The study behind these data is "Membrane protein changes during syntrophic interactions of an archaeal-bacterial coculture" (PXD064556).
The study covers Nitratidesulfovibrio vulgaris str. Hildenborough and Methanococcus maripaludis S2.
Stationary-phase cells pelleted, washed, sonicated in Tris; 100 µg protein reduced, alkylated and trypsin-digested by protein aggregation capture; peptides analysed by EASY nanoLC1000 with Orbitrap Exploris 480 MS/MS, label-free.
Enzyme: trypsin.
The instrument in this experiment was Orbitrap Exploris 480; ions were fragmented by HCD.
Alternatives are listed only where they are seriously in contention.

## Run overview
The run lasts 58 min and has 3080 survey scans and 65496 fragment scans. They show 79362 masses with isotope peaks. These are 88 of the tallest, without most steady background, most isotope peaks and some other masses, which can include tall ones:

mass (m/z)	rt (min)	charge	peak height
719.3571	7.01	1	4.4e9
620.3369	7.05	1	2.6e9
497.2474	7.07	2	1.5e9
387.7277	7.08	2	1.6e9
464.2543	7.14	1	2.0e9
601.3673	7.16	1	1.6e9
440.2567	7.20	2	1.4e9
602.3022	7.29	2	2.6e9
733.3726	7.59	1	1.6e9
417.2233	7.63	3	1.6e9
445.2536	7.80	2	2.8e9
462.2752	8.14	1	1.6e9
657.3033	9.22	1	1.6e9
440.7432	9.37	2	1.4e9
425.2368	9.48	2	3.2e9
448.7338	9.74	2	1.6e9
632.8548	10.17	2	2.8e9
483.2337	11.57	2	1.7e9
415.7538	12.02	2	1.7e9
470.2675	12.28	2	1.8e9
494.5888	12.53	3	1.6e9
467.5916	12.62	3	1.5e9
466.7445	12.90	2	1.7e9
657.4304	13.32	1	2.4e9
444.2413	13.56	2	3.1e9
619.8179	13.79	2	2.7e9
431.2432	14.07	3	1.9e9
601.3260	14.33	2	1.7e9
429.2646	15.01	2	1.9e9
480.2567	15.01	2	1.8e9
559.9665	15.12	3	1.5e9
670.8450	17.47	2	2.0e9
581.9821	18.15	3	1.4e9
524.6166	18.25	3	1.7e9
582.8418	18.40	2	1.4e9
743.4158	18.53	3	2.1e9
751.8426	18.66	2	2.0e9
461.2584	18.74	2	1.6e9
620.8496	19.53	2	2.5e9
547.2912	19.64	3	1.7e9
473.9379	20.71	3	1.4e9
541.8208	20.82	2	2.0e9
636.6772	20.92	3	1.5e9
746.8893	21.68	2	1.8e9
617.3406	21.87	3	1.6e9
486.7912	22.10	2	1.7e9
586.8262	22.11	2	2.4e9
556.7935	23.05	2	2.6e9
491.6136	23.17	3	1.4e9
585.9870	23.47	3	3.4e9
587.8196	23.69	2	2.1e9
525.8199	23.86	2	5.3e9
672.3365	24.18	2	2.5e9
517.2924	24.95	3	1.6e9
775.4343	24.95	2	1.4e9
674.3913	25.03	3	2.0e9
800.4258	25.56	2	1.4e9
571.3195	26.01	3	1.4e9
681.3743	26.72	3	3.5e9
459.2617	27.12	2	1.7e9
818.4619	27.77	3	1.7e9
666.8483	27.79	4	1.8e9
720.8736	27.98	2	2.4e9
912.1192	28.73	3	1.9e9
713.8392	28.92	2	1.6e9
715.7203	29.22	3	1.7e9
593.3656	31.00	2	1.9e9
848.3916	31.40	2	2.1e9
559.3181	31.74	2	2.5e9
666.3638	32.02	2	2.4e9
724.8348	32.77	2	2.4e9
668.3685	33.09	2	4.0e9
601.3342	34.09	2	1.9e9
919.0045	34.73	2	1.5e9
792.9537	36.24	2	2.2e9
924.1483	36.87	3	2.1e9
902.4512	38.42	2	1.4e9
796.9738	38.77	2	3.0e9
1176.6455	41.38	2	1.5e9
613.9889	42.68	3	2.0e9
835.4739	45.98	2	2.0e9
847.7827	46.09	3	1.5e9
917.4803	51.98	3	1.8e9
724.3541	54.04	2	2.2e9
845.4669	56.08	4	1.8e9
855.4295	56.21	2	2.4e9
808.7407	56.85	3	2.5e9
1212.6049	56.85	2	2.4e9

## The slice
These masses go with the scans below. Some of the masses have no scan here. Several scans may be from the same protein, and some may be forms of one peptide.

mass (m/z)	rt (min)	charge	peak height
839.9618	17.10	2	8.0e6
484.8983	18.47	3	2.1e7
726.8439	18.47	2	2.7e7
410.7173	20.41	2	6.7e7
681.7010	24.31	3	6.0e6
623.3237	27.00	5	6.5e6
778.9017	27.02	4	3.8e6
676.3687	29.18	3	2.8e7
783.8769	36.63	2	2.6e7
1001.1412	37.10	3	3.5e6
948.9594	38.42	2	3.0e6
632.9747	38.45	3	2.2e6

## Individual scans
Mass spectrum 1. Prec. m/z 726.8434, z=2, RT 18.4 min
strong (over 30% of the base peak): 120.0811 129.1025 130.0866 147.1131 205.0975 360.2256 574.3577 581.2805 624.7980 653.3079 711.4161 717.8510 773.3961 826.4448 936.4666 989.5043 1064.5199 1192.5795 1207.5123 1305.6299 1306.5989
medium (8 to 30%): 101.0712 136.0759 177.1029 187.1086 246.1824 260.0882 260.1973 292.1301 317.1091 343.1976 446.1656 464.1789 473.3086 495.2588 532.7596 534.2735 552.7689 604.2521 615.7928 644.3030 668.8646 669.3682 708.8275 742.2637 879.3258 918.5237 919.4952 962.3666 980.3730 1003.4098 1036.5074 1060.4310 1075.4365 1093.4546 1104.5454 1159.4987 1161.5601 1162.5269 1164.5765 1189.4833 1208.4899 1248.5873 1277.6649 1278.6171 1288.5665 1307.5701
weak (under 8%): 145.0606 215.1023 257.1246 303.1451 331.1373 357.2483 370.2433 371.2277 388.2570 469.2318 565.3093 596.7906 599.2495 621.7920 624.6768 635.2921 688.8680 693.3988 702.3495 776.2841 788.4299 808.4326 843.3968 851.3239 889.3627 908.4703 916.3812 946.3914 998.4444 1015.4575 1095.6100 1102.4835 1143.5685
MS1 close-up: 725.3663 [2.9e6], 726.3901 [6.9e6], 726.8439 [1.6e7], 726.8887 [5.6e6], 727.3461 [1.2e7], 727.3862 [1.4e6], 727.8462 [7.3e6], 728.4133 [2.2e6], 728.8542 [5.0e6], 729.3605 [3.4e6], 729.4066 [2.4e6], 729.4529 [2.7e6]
Fragment matches:
m/z 120.0811: imm F
m/z 129.1025: y1-18
m/z 130.0866: y1-17
m/z 136.0759: imm Y
m/z 145.0606: int GS
m/z 147.1131: y1
m/z 177.1029: a2
m/z 205.0975: b2
m/z 246.1824: y2
m/z 260.0882: int SGD
m/z 292.1301: b3
m/z 317.1091: int GSGD
m/z 331.1373: b4-18
m/z 343.1976: y3-17
m/z 360.2256: y3
m/z 446.1656: b5-18
m/z 464.1789: b5
m/z 473.3086: y4
m/z 495.2588: y8^2+
m/z 552.7689: y9^2+
m/z 574.3577: y5
m/z 581.2805: y10^2+
m/z 604.2521: b11^2+
m/z 615.7928: y11-18^2+
m/z 624.7980: y11^2+
m/z 644.3030: y12-18^2+
m/z 653.3079: y12^2+
m/z 693.3988: y6-18
m/z 711.4161: y6
m/z 742.2637: b7
m/z 808.4326: y7-18
m/z 826.4448: y7
m/z 879.3258: b8
m/z 962.3666: b9-18
m/z 980.3730: b9
m/z 989.5043: y8
m/z 1075.4365: b10-18
m/z 1093.4546: b10
m/z 1104.5454: y9
m/z 1161.5601: y10
m/z 1189.4833: b11-18
m/z 1207.5123: b11
m/z 1248.5873: y11
m/z 1288.5665: b12-18
Top hit: FGSGDYDHTINVK
Probability: 0.99
Protein: Methyl-accepting chemotaxis protein (MMP0413, Q6M058)

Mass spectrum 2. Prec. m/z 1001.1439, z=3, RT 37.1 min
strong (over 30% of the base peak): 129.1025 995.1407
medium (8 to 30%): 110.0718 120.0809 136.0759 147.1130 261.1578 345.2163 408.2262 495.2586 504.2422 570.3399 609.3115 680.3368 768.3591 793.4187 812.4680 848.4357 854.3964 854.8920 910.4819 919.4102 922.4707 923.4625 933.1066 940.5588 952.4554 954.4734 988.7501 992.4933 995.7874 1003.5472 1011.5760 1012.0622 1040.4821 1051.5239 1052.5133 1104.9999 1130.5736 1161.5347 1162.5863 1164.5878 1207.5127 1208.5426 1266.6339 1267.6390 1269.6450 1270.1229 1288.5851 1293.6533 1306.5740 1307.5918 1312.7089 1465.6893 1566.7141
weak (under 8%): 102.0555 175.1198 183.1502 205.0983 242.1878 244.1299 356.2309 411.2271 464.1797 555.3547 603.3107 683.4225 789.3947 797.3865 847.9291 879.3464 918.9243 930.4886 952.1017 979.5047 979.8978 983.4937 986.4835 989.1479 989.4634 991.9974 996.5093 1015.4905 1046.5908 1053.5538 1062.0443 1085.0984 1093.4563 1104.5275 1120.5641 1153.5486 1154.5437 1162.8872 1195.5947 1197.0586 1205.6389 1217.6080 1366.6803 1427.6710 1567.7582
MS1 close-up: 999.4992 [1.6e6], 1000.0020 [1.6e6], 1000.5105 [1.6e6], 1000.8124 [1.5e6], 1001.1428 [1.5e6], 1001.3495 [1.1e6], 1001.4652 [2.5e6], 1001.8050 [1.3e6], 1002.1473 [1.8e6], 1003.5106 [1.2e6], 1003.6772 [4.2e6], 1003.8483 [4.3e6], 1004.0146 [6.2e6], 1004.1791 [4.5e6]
Fragment matches:
m/z 102.0555: imm E
m/z 110.0718: imm H
m/z 120.0809: imm F
m/z 129.1025: y1-18
m/z 136.0759: imm Y
m/z 147.1130: y1
m/z 205.0983: b2
m/z 244.1299: y2-17
m/z 261.1578: y2
m/z 408.2262: y3
m/z 464.1797: b5
m/z 495.2586: y4
m/z 609.3115: y5
m/z 680.3368: y6
m/z 768.3591: b14^2+
m/z 793.4187: y7
m/z 847.9291: y15^2+
m/z 848.4357: y15^2+ M+1
m/z 854.3964: b16^2+
m/z 854.8920: b16^2+ M+1
m/z 879.3464: b8
m/z 918.9243: b17^2+
m/z 922.4707: y8
m/z 954.4734: y17^2+
m/z 995.1407: prec-17^3+
m/z 1051.5239: y9
m/z 1052.5133: y19-18^2+
m/z 1093.4563: b10
m/z 1164.5878: y10
m/z 1207.5127: b11
m/z 1288.5851: b24-17^2+
m/z 1293.6533: y11
m/z 1306.5740: b12
m/z 1427.6710: b26^2+
m/z 1465.6893: y13
m/z 1566.7141: y14
Top hit: FGSGDYDHTINVKTGDELEELANSFNK picked at isotope +1
Probability: 0.98
Protein: Methyl-accepting chemotaxis protein (MMP0413, Q6M058)

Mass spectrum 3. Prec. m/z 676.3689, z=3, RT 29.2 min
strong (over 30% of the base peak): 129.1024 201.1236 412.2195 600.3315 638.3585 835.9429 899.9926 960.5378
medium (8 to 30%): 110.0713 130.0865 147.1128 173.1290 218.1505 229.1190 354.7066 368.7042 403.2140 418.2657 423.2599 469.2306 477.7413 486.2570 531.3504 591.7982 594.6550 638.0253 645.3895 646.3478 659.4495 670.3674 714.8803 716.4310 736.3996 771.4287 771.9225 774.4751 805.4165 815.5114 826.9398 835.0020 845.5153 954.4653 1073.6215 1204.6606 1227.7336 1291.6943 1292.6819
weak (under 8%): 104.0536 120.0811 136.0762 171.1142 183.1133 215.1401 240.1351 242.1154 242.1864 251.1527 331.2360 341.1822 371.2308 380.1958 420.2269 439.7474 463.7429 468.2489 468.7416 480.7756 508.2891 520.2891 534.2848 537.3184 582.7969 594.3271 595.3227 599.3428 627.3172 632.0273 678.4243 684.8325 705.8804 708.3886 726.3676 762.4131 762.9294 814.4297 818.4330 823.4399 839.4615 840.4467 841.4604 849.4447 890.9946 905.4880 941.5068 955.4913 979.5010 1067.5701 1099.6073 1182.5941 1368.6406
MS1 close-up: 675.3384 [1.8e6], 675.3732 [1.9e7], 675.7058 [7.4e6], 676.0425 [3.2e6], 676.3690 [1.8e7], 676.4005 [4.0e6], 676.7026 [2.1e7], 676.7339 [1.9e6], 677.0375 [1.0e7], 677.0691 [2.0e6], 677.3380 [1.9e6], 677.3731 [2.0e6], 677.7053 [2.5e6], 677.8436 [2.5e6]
Fragment matches:
m/z 104.0536: imm M
m/z 110.0713: imm H
m/z 129.1024: y1-18
m/z 130.0865: y1-17
m/z 147.1128: y1
m/z 201.1236: a2
m/z 218.1505: y2
m/z 229.1190: b2
m/z 242.1864: int IK
m/z 251.1527: int LH
m/z 331.2360: y3
m/z 368.7042: b6^2+
m/z 371.2308: int IKE
m/z 380.1958: int ELH
m/z 403.2140: b7-18^2+
m/z 412.2195: b7^2+
m/z 418.2657: y4
m/z 423.2599: y8^2+
m/z 468.2489: b4-18
m/z 468.7416: b8-18^2+
m/z 469.2306: b4-17
m/z 477.7413: b8^2+
m/z 480.7756: y9^2+
m/z 486.2570: b4
m/z 508.2891: int KELH
m/z 531.3504: y5
m/z 534.2848: b9^2+
m/z 537.3184: y10^2+
m/z 582.7969: b10-18^2+
m/z 591.7982: b10^2+
m/z 594.3271: y11-17^2+
m/z 599.3428: b5
m/z 600.3315: y16^3+
m/z 627.3172: b11^2+
m/z 638.0253: y17^3+
m/z 638.3585: y17^3+ M+1
m/z 646.3478: y12^2+
m/z 659.4495: y6
m/z 670.3674: prec-18^3+
m/z 684.8325: b12^2+
m/z 705.8804: y13-18^2+
m/z 714.8803: y13^2+
m/z 736.3996: b6
m/z 762.4131: y14-18^2+
m/z 771.4287: y14^2+
m/z 774.4751: y7
m/z 805.4165: b14^2+
m/z 823.4399: b7
m/z 826.9398: y15-18^2+
m/z 835.9429: y15^2+
m/z 845.5153: y8
m/z 890.9946: y16-18^2+
m/z 899.9926: y16^2+
m/z 905.4880: b16^2+
m/z 954.4653: b8
m/z 960.5378: y9
m/z 1067.5701: b9
m/z 1073.6215: y10
m/z 1182.5941: b10
m/z 1204.6606: y11
m/z 1291.6943: y12
m/z 1368.6406: b12
Top hit: DIKELHSMLDADKLSLAK
Probability: 0.99
Protein: Methyl-accepting chemotaxis protein (MMP0413, Q6M058)

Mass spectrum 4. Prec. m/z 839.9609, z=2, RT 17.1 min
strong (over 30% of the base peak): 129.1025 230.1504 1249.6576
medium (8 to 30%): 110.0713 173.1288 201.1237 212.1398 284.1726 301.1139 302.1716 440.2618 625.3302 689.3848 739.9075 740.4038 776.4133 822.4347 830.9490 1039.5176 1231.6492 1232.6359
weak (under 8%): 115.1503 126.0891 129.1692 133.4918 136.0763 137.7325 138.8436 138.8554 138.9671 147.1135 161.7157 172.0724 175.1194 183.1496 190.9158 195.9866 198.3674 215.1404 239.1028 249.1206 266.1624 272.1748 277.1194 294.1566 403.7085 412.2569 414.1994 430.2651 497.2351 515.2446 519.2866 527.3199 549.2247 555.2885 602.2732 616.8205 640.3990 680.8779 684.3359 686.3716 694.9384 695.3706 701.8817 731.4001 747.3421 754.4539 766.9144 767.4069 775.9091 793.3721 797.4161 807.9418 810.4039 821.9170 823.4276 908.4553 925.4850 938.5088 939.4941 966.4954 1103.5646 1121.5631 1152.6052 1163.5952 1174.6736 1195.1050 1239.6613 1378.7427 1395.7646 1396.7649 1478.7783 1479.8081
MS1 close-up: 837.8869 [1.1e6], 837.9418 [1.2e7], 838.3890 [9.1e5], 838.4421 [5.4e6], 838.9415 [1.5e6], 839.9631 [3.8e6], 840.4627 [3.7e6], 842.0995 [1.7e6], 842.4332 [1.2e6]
Fragment matches:
m/z 110.0713: imm H
m/z 129.1025: y1-18
m/z 147.1135: y1
m/z 173.1288: a2
m/z 201.1237: b2
m/z 212.1398: int TK-18
m/z 215.1404: int IT
m/z 230.1504: int TK
m/z 266.1624: y2-18
m/z 284.1726: y2
m/z 294.1566: int GVH
m/z 302.1716: b3
m/z 412.2569: b4-18
m/z 430.2651: b4
m/z 440.2618: y4
m/z 527.3199: b5
m/z 555.2885: y5
m/z 616.8205: y11-17^2+
m/z 625.3302: y11^2+
m/z 640.3990: b6
m/z 680.8779: y12-17^2+
m/z 684.3359: y6
m/z 689.3848: y12^2+
m/z 695.3706: int PINQLE
m/z 731.4001: y13-17^2+
m/z 739.9075: y13^2+
m/z 740.4038: y13^2+ M+1
m/z 754.4539: b7
m/z 766.9144: b14^2+
m/z 797.4161: y7
m/z 830.9490: prec-18^2+
m/z 908.4553: y8-17
m/z 925.4850: y8
m/z 1039.5176: y9
m/z 1152.6052: y10
m/z 1231.6492: y11-18
m/z 1232.6359: y11-17
m/z 1239.6613: b11
m/z 1249.6576: y11
m/z 1378.7427: b13-17
m/z 1395.7646: b13
m/z 1396.7649: b13 M+1
m/z 1478.7783: y13
Top hit: SITKPINQLEDGVHK
Probability: 0.50
Other candidates: SITKPLNQLEDGVHK - 0.50
The sequence fits with Ile and with Leu.
Protein: Methyl-accepting chemotaxis protein (MMP0413, Q6M058)

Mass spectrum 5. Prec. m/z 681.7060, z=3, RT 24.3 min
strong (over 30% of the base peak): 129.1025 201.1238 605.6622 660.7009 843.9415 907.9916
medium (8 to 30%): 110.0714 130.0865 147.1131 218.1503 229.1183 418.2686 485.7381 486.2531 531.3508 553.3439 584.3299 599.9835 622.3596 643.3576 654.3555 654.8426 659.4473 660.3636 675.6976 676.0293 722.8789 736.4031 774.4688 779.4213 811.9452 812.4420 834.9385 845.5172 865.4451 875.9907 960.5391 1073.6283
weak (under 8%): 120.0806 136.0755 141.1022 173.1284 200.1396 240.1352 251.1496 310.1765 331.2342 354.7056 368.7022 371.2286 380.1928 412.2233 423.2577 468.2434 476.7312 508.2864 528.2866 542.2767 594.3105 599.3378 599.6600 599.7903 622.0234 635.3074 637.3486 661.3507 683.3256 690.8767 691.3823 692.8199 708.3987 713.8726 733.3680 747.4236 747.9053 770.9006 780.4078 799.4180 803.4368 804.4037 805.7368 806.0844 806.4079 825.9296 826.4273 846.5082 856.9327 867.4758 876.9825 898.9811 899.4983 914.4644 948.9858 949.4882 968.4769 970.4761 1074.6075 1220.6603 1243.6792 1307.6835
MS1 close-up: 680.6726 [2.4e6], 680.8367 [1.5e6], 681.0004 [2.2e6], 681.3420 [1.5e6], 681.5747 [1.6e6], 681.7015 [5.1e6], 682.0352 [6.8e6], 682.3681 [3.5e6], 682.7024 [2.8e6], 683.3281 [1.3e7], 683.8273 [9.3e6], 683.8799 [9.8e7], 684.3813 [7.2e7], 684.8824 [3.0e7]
Relative to scan 3, this peptide measures about 16.01 Da heavier. The peaks in common include that scan's y4, y5, y6, y7, y8, y8^2+, y9 and y10. Moved by the same mass, divided by the ion's charge: that scan's b8 to 970.4761, b8^2+ to 485.7381, b9^2+ to 542.2767, b10^2+ to 599.7903, b11^2+ to 635.3074.
Fragment matches:
m/z 110.0714: imm H
m/z 129.1025: y1-18
m/z 130.0865: y1-17
m/z 147.1131: y1
m/z 200.1396: y2-18
m/z 201.1238: a2
m/z 218.1503: y2
m/z 229.1183: b2
m/z 251.1496: int LH
m/z 331.2342: y3
m/z 368.7022: b6^2+
m/z 371.2286: int IKE
m/z 380.1928: int ELH
m/z 412.2233: b7^2+
m/z 418.2686: y4
m/z 423.2577: y8^2+
m/z 468.2434: b4-18
m/z 476.7312: b8-18^2+
m/z 485.7381: b8^2+
m/z 486.2531: b4
m/z 508.2864: int KELH
m/z 531.3508: y5
m/z 542.2767: b9^2+
m/z 599.3378: b5
m/z 599.7903: b10^2+
m/z 605.6622: y16^3+
m/z 635.3074: b11^2+
m/z 643.3576: y17^3+
m/z 654.3555: y12^2+
m/z 659.4473: y6
m/z 660.3636: prec-64^3+
m/z 660.7009: prec-64^3+ M+1
m/z 675.6976: prec-18^3+
m/z 676.0293: prec-17^3+
m/z 690.8767: y13-64^2+
m/z 691.3823: y13-64^2+ M+1
m/z 692.8199: b12^2+
m/z 713.8726: y13-18^2+
m/z 722.8789: y13^2+
m/z 736.4031: b6
m/z 747.4236: y14-64^2+
m/z 770.9006: y14-17^2+
m/z 774.4688: y7
m/z 779.4213: y14^2+
m/z 804.4037: b14-18^2+
m/z 806.4079: b7-17
m/z 811.9452: y15-64^2+
m/z 812.4420: y15-64^2+ M+1
m/z 834.9385: y15-18^2+
m/z 843.9415: y15^2+
m/z 845.5172: y8
m/z 856.9327: b15^2+
m/z 875.9907: y16-64^2+
m/z 898.9811: y16-18^2+
m/z 907.9916: y16^2+
m/z 948.9858: b17^2+
m/z 949.4882: b17^2+ M+1
m/z 960.5391: y9
m/z 970.4761: b8
m/z 1073.6283: y10
m/z 1220.6603: y11
m/z 1307.6835: y12
Top hit: DIKELHSM[+15.9949]LDADKLSLAK
Probability: 0.90
Protein: Methyl-accepting chemotaxis protein (MMP0413, Q6M058)

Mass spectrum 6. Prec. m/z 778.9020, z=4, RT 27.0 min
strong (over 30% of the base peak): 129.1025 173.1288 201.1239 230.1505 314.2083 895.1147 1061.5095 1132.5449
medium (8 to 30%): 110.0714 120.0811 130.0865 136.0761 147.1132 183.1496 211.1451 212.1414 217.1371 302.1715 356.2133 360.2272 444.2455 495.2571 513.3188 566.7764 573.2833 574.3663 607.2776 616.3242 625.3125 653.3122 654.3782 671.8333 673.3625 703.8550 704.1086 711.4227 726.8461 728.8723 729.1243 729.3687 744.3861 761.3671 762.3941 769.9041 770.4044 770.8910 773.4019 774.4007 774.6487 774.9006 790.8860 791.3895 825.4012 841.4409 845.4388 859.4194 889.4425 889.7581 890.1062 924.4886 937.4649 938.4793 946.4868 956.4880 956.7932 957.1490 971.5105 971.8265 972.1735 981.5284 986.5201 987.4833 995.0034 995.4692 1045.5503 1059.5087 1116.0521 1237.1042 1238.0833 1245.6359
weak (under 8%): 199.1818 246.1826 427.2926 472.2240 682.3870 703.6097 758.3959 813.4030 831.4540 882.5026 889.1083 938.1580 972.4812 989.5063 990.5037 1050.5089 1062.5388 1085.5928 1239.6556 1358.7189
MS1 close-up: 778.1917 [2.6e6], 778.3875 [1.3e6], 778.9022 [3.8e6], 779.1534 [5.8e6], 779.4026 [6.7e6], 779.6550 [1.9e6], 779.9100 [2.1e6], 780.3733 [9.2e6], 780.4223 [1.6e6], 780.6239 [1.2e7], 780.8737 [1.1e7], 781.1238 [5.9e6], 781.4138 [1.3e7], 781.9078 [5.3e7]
Against scan 1, this peptide measures about 1659.91 Da heavier. The peaks in common include that scan's y1, y2, y3, y5, y6, y8, y8^2+ and y12^2+.
Fragment matches:
m/z 110.0714: imm H
m/z 120.0811: imm F
m/z 129.1025: y1-18
m/z 130.0865: y1-17
m/z 136.0761: imm Y
m/z 147.1132: y1
m/z 173.1288: a2
m/z 201.1239: b2
m/z 246.1826: y2
m/z 302.1715: b3
m/z 356.2133: y6^2+
m/z 360.2272: y3
m/z 495.2571: y8^2+
m/z 573.2833: y15^3+
m/z 574.3663: y5
m/z 625.3125: y17^3+
m/z 653.3122: y12^2+
m/z 703.6097: y25^4+
m/z 703.8550: y25^4+ M+1
m/z 704.1086: y25^4+ M+2
m/z 711.4227: y6
m/z 726.8461: y13^2+
m/z 728.8723: y26^4+
m/z 729.1243: y26^4+ M+1
m/z 729.3687: y26^4+ M+2
m/z 758.3959: b14-17^2+
m/z 774.4007: prec-18^4+
m/z 774.6487: prec-17^4+
m/z 774.9006: prec-17^4+ M+1
m/z 790.8860: y14^2+
m/z 791.3895: y14^2+ M+1
m/z 859.4194: y15^2+
m/z 882.5026: b8
m/z 895.1147: y24^3+
m/z 924.4886: b17-17^2+
m/z 937.4649: y17^2+
m/z 956.4880: b26^3+
m/z 971.5105: y8-18
m/z 972.4812: y8-17
m/z 989.5063: y8
m/z 990.5037: y8 M+1
m/z 1050.5089: y19-18^2+
m/z 1059.5087: y19^2+
m/z 1062.5388: b20^2+
m/z 1116.0521: y20^2+
m/z 1237.1042: y22^2+
m/z 1239.6556: b11
Top hit: SITKPINQLEDGVHKFGSGDYDHTINVK
Probability: 0.99
Protein: Methyl-accepting chemotaxis protein (MMP0413, Q6M058)

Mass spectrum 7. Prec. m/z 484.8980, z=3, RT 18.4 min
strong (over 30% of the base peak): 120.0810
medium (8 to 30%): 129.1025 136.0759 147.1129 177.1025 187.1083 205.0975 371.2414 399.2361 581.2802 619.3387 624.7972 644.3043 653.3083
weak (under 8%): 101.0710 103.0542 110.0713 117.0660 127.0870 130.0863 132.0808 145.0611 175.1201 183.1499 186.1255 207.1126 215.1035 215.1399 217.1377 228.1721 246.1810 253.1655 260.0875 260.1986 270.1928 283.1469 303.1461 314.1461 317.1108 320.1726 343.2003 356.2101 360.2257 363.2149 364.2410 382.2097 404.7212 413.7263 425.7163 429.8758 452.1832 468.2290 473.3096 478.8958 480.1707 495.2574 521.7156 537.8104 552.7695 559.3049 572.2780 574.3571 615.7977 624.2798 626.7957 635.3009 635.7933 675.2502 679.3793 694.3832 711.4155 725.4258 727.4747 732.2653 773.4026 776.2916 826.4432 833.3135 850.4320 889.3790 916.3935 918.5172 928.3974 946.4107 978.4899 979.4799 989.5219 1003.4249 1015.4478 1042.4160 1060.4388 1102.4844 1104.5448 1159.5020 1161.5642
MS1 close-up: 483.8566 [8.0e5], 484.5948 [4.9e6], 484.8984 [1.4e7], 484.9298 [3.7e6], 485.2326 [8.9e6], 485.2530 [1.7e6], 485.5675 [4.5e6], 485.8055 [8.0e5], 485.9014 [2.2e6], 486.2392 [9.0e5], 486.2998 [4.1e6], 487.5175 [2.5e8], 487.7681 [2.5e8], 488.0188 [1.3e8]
Same neutral mass as scan 1, in a different charge state and at about the same time. Recurring here: scan 1's y7, y8^2+, y9, y9^2+, y10, y10^2+, y11^2+ and y12^2+.
Fragment matches:
m/z 110.0713: imm H
m/z 117.0660: int GS-28
m/z 120.0810: imm F
m/z 129.1025: y1-18
m/z 130.0863: y1-17
m/z 136.0759: imm Y
m/z 145.0611: int GS
m/z 147.1129: y1
m/z 177.1025: a2
m/z 205.0975: b2
m/z 215.1399: int TI
m/z 228.1721: y2-18
m/z 246.1810: y2
m/z 260.0875: int SGD
m/z 317.1108: int GSGD
m/z 343.2003: y3-17
m/z 356.2101: y6^2+
m/z 360.2257: y3
m/z 404.7212: y7-18^2+
m/z 413.7263: y7^2+
m/z 473.3096: y4
m/z 478.8958: prec-18^3+
m/z 495.2574: y8^2+
m/z 552.7695: y9^2+
m/z 572.2780: y10-18^2+
m/z 574.3571: y5
m/z 581.2802: y10^2+
m/z 615.7977: y11-18^2+
m/z 624.7972: y11^2+
m/z 644.3043: y12-18^2+
m/z 653.3083: y12^2+
m/z 694.3832: y6-17
m/z 711.4155: y6
m/z 826.4432: y7
m/z 1104.5448: y9
m/z 1161.5642: y10
Top hit: FGSGDYDHTINVK
Probability: 0.99
Protein: Methyl-accepting chemotaxis protein (MMP0413, Q6M058)

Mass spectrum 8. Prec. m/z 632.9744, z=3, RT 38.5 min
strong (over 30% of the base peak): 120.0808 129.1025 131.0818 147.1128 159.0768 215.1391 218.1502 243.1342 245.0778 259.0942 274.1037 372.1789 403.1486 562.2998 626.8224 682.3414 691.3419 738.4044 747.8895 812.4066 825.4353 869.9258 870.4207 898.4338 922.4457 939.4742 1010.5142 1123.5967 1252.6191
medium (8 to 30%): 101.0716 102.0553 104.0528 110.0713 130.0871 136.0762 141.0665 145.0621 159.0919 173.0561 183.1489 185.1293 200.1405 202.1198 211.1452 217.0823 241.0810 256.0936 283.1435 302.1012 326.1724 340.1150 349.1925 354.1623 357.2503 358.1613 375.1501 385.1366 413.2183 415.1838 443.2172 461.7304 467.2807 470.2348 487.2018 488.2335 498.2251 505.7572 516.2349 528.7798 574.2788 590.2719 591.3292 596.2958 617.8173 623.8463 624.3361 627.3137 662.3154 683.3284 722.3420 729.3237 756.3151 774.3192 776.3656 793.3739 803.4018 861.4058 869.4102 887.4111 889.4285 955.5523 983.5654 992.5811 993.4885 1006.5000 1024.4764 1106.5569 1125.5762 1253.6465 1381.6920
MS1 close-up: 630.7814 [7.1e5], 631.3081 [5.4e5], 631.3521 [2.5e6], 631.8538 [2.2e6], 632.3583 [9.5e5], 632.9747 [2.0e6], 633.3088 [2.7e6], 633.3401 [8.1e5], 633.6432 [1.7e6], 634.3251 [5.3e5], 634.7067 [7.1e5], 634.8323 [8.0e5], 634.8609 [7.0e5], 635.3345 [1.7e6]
Fragment matches:
m/z 102.0553: imm E
m/z 104.0528: imm M
m/z 120.0808: imm F
m/z 129.1025: y1-18
m/z 130.0871: y1-17
m/z 131.0818: a2
m/z 141.0665: b2-18
m/z 145.0621: int GD-28
m/z 147.1128: y1
m/z 159.0768: b2
m/z 173.0561: int GD
m/z 185.1293: int LA
m/z 200.1405: y2-18
m/z 215.1391: int EL-28
m/z 217.0823: int DE-28
m/z 218.1502: y2
m/z 241.0810: int EE-18
m/z 243.1342: int EL
m/z 245.0778: int DE
m/z 256.0936: b3-18
m/z 259.0942: int EE
m/z 274.1037: b3
m/z 302.1012: int GDE
m/z 349.1925: y3
m/z 358.1613: int DEL
m/z 372.1789: int ELE
m/z 375.1501: a4
m/z 385.1366: b4-18
m/z 403.1486: b4
m/z 413.2183: y7^2+
m/z 415.1838: int GDEL
m/z 443.2172: int EELA
m/z 461.7304: y8-17^2+
m/z 470.2348: y8^2+
m/z 487.2018: int DELE
m/z 488.2335: a5
m/z 498.2251: b5-18
m/z 505.7572: y9^2+
m/z 516.2349: b5
m/z 562.2998: y10^2+
m/z 591.3292: y5
m/z 617.8173: y11-18^2+
m/z 626.8224: y11^2+
m/z 682.3414: y12-18^2+
m/z 691.3419: y12^2+
m/z 738.4044: y6
m/z 747.8895: y13^2+
m/z 756.3151: b7-18
m/z 774.3192: b7
m/z 803.4018: y14-18^2+
m/z 812.4066: y14^2+
m/z 825.4353: y7
m/z 861.4058: y15-17^2+
m/z 869.9258: y15^2+
m/z 870.4207: y15^2+ M+1
m/z 887.4111: b8
m/z 889.4285: y16-18^2+
m/z 898.4338: y16^2+
m/z 922.4457: y8-17
m/z 939.4742: y8
m/z 993.4885: y9-17
m/z 1010.5142: y9
m/z 1106.5569: y10-17
m/z 1123.5967: y10
m/z 1252.6191: y11
m/z 1381.6920: y12
Top hit: TGDELEELANSFNKMAK
Probability: 0.99
Protein: Methyl-accepting chemotaxis protein (MMP0413, Q6M058)

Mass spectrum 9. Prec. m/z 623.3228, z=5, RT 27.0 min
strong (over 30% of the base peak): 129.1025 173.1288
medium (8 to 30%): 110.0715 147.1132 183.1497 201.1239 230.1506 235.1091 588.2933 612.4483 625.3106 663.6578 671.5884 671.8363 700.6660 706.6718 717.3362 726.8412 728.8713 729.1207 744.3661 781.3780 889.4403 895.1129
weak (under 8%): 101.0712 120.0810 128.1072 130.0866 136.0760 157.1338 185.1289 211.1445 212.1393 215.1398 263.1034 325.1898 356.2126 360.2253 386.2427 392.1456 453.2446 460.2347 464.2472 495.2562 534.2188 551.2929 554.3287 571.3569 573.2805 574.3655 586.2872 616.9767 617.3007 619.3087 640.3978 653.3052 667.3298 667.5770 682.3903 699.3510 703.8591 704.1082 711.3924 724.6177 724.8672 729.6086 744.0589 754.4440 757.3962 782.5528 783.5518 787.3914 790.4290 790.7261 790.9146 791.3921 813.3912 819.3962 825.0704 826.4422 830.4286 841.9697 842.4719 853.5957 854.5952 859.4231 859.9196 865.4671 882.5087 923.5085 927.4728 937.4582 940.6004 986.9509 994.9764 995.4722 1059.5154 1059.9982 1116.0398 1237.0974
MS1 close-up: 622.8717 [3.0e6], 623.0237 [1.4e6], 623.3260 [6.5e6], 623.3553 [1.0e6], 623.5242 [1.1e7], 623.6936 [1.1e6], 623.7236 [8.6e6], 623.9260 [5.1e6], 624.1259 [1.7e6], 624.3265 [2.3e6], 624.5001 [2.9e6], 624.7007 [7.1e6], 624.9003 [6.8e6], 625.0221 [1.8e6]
The same neutral mass as scan 6, in a different charge state and at about the same time. Recurring here: that scan's y15^2+, y15^3+, y17^2+, y17^3+, y19^2+, y20^2+, y22^2+ and y24^3+.
Fragment matches:
m/z 101.0712: imm Q
m/z 110.0715: imm H
m/z 120.0810: imm F
m/z 129.1025: y1-18
m/z 130.0866: y1-17
m/z 136.0760: imm Y
m/z 147.1132: y1
m/z 173.1288: a2
m/z 183.1497: int PI-28
m/z 201.1239: b2
m/z 211.1445: int PI
m/z 212.1393: int TK-18
m/z 215.1398: int IT
m/z 230.1506: int TK
m/z 325.1898: int PIN
m/z 356.2126: y6^2+
m/z 360.2253: y3
m/z 453.2446: int PINQ
m/z 495.2562: y8^2+
m/z 573.2805: y15^3+
m/z 574.3655: y5
m/z 625.3106: y17^3+
m/z 640.3978: b6
m/z 653.3052: y12^2+
m/z 663.6578: y18^3+
m/z 706.6718: y19^3+
m/z 726.8412: y13^2+
m/z 744.3661: y20^3+
m/z 754.4440: b7
m/z 825.0704: y22^3+
m/z 826.4422: y7
m/z 859.4231: y15^2+
m/z 859.9196: y15^2+ M+1
m/z 865.4671: b8-17
m/z 882.5087: b8
m/z 895.1129: y24^3+
m/z 937.4582: y17^2+
m/z 994.9764: y18^2+
m/z 995.4722: y18^2+ M+1
m/z 1059.5154: y19^2+
m/z 1116.0398: y20^2+
m/z 1237.0974: y22^2+
Top hit: SITKPINQLEDGVHKFGSGDYDHTINVK
Probability: 0.99
Protein: Methyl-accepting chemotaxis protein (MMP0413, Q6M058)

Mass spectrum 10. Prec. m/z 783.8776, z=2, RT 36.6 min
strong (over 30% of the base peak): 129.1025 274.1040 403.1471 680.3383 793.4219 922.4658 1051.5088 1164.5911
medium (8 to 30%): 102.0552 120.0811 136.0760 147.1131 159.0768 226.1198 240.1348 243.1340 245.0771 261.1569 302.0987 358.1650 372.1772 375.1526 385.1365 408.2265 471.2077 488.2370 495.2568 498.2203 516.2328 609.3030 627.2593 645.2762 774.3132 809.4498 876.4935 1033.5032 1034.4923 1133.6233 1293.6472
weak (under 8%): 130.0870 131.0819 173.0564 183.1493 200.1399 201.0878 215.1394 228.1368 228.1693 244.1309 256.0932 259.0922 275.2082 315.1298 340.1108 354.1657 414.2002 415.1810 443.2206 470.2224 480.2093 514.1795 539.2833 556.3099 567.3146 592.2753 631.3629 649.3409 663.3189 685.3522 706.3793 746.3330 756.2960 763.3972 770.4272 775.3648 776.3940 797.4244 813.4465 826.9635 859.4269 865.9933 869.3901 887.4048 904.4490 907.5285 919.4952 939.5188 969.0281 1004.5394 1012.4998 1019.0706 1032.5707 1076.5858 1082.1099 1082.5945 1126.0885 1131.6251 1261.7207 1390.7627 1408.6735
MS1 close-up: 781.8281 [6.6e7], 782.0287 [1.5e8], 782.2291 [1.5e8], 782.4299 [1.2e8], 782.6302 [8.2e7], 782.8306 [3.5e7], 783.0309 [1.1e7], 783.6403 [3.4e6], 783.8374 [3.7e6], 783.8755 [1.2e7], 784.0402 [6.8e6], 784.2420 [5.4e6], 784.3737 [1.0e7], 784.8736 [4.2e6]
Against scan 8, this peptide measures about 330.16 Da lighter. Shared peaks include scan 8's b2, b3, b4, b5, b7, b8 and y1. Moved by the same mass: scan 8's y8 to 609.3030 (y5 here), y9 to 680.3383 (y6 here), y10 to 793.4219 (y7 here), y11 to 922.4658 (y8 here), y12 to 1051.5088 (y9 here).
Fragment matches:
m/z 102.0552: imm E
m/z 120.0811: imm F
m/z 129.1025: y1-18
m/z 130.0870: y1-17
m/z 131.0819: a2
m/z 147.1131: y1
m/z 159.0768: b2
m/z 173.0564: int GD
m/z 215.1394: int EL-28
m/z 243.1340: int EL
m/z 244.1309: y2-17
m/z 245.0771: int DE
m/z 256.0932: b3-18
m/z 259.0922: int EE
m/z 261.1569: y2
m/z 274.1040: b3
m/z 302.0987: int GDE
m/z 354.1657: int ELE-18
m/z 358.1650: int DEL
m/z 372.1772: int ELE
m/z 375.1526: a4
m/z 385.1365: b4-18
m/z 403.1471: b4
m/z 408.2265: y3
m/z 415.1810: int GDEL
m/z 488.2370: a5
m/z 495.2568: y4
m/z 498.2203: b5-18
m/z 516.2328: b5
m/z 592.2753: y5-17
m/z 609.3030: y5
m/z 627.2593: b6-18
m/z 645.2762: b6
m/z 663.3189: y6-17
m/z 680.3383: y6
m/z 774.3132: b7
m/z 775.3648: prec-17^2+
m/z 776.3940: y7-17
m/z 793.4219: y7
m/z 869.3901: b8-18
m/z 887.4048: b8
m/z 904.4490: y8-18
m/z 922.4658: y8
m/z 1033.5032: y9-18
m/z 1034.4923: y9-17
m/z 1051.5088: y9
m/z 1164.5911: y10
m/z 1293.6472: y11
m/z 1408.6735: y12
Top hit: TGDELEELANSFNK
Probability: 0.90
Protein: Methyl-accepting chemotaxis protein (MMP0413, Q6M058)

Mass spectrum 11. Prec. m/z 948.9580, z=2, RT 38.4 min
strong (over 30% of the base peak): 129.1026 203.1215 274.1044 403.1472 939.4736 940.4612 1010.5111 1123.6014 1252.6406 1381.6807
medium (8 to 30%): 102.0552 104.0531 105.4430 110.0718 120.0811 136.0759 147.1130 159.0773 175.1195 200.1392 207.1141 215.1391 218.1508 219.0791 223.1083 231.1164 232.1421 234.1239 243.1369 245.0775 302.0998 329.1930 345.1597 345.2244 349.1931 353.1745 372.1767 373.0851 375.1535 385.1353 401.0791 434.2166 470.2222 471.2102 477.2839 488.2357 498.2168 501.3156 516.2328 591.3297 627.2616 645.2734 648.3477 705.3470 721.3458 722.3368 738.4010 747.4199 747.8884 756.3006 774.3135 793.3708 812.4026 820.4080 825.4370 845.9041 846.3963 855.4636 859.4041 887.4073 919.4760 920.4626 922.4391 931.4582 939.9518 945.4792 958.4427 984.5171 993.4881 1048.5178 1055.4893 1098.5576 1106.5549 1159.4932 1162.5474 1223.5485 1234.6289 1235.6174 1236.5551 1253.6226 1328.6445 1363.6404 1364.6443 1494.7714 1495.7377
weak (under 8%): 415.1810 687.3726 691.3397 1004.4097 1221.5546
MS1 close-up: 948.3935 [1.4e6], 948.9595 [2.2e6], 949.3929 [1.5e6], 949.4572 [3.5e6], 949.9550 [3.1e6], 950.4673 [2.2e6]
The same neutral mass as scan 8, in a different charge state and at about the same time. Recurring here: that scan's y8, y9, y10, y11, y12, y12^2+, y13^2+ and y14^2+.
Fragment matches:
m/z 102.0552: imm E
m/z 104.0531: imm M
m/z 120.0811: imm F
m/z 129.1026: y1-18
m/z 147.1130: y1
m/z 159.0773: b2
m/z 200.1392: y2-18
m/z 215.1391: int EL-28
m/z 218.1508: y2
m/z 243.1369: int EL
m/z 245.0775: int DE
m/z 274.1044: b3
m/z 302.0998: int GDE
m/z 349.1931: y3
m/z 372.1767: int ELE
m/z 375.1535: a4
m/z 385.1353: b4-18
m/z 403.1472: b4
m/z 415.1810: int GDEL
m/z 477.2839: y4
m/z 488.2357: a5
m/z 498.2168: b5-18
m/z 516.2328: b5
m/z 591.3297: y5
m/z 627.2616: b6-18
m/z 645.2734: b6
m/z 691.3397: y12^2+
m/z 738.4010: y6
m/z 747.8884: y13^2+
m/z 756.3006: b7-18
m/z 774.3135: b7
m/z 812.4026: y14^2+
m/z 825.4370: y7
m/z 859.4041: a8
m/z 887.4073: b8
m/z 922.4391: y8-17
m/z 939.4736: y8
m/z 939.9518: prec-18^2+
m/z 940.4612: prec-18^2+ M+1
m/z 958.4427: b9
m/z 993.4881: y9-17
m/z 1010.5111: y9
m/z 1106.5549: y10-17
m/z 1123.6014: y10
m/z 1234.6289: y11-18
m/z 1235.6174: y11-17
m/z 1252.6406: y11
m/z 1364.6443: y12-17
m/z 1381.6807: y12
m/z 1494.7714: y13
Top hit: TGDELEELANSFNKMAK
Probability: 0.99
Protein: Methyl-accepting chemotaxis protein (MMP0413, Q6M058)

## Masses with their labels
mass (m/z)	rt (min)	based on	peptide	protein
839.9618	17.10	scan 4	SITKPINQLEDGVHK (I or L uncertain)	Methyl-accepting chemotaxis protein (Q6M058)
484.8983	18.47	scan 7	FGSGDYDHTINVK	Methyl-accepting chemotaxis protein (Q6M058)
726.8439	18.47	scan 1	FGSGDYDHTINVK	Methyl-accepting chemotaxis protein (Q6M058)
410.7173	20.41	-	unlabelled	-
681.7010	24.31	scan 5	DIKELHSM[+15.9949]LDADKLSLAK	Methyl-accepting chemotaxis protein (Q6M058)
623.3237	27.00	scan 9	SITKPINQLEDGVHKFGSGDYDHTINVK	Methyl-accepting chemotaxis protein (Q6M058)
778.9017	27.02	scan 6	SITKPINQLEDGVHKFGSGDYDHTINVK	Methyl-accepting chemotaxis protein (Q6M058)
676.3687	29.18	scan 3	DIKELHSMLDADKLSLAK	Methyl-accepting chemotaxis protein (Q6M058)
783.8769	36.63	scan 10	TGDELEELANSFNK	Methyl-accepting chemotaxis protein (Q6M058)
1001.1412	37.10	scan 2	FGSGDYDHTINVKTGDELEELANSFNK picked at isotope +1	Methyl-accepting chemotaxis protein (Q6M058)
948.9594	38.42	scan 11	TGDELEELANSFNKMAK	Methyl-accepting chemotaxis protein (Q6M058)
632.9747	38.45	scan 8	TGDELEELANSFNKMAK	Methyl-accepting chemotaxis protein (Q6M058)

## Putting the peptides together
- Scans 1, 2, 3, 4, 5, 6, 7, 8, 9, 10 and 11: 7 peptides of Methyl-accepting chemotaxis protein (MMP0413, Q6M058). These scans cover residues 317-379 of its 731 residues.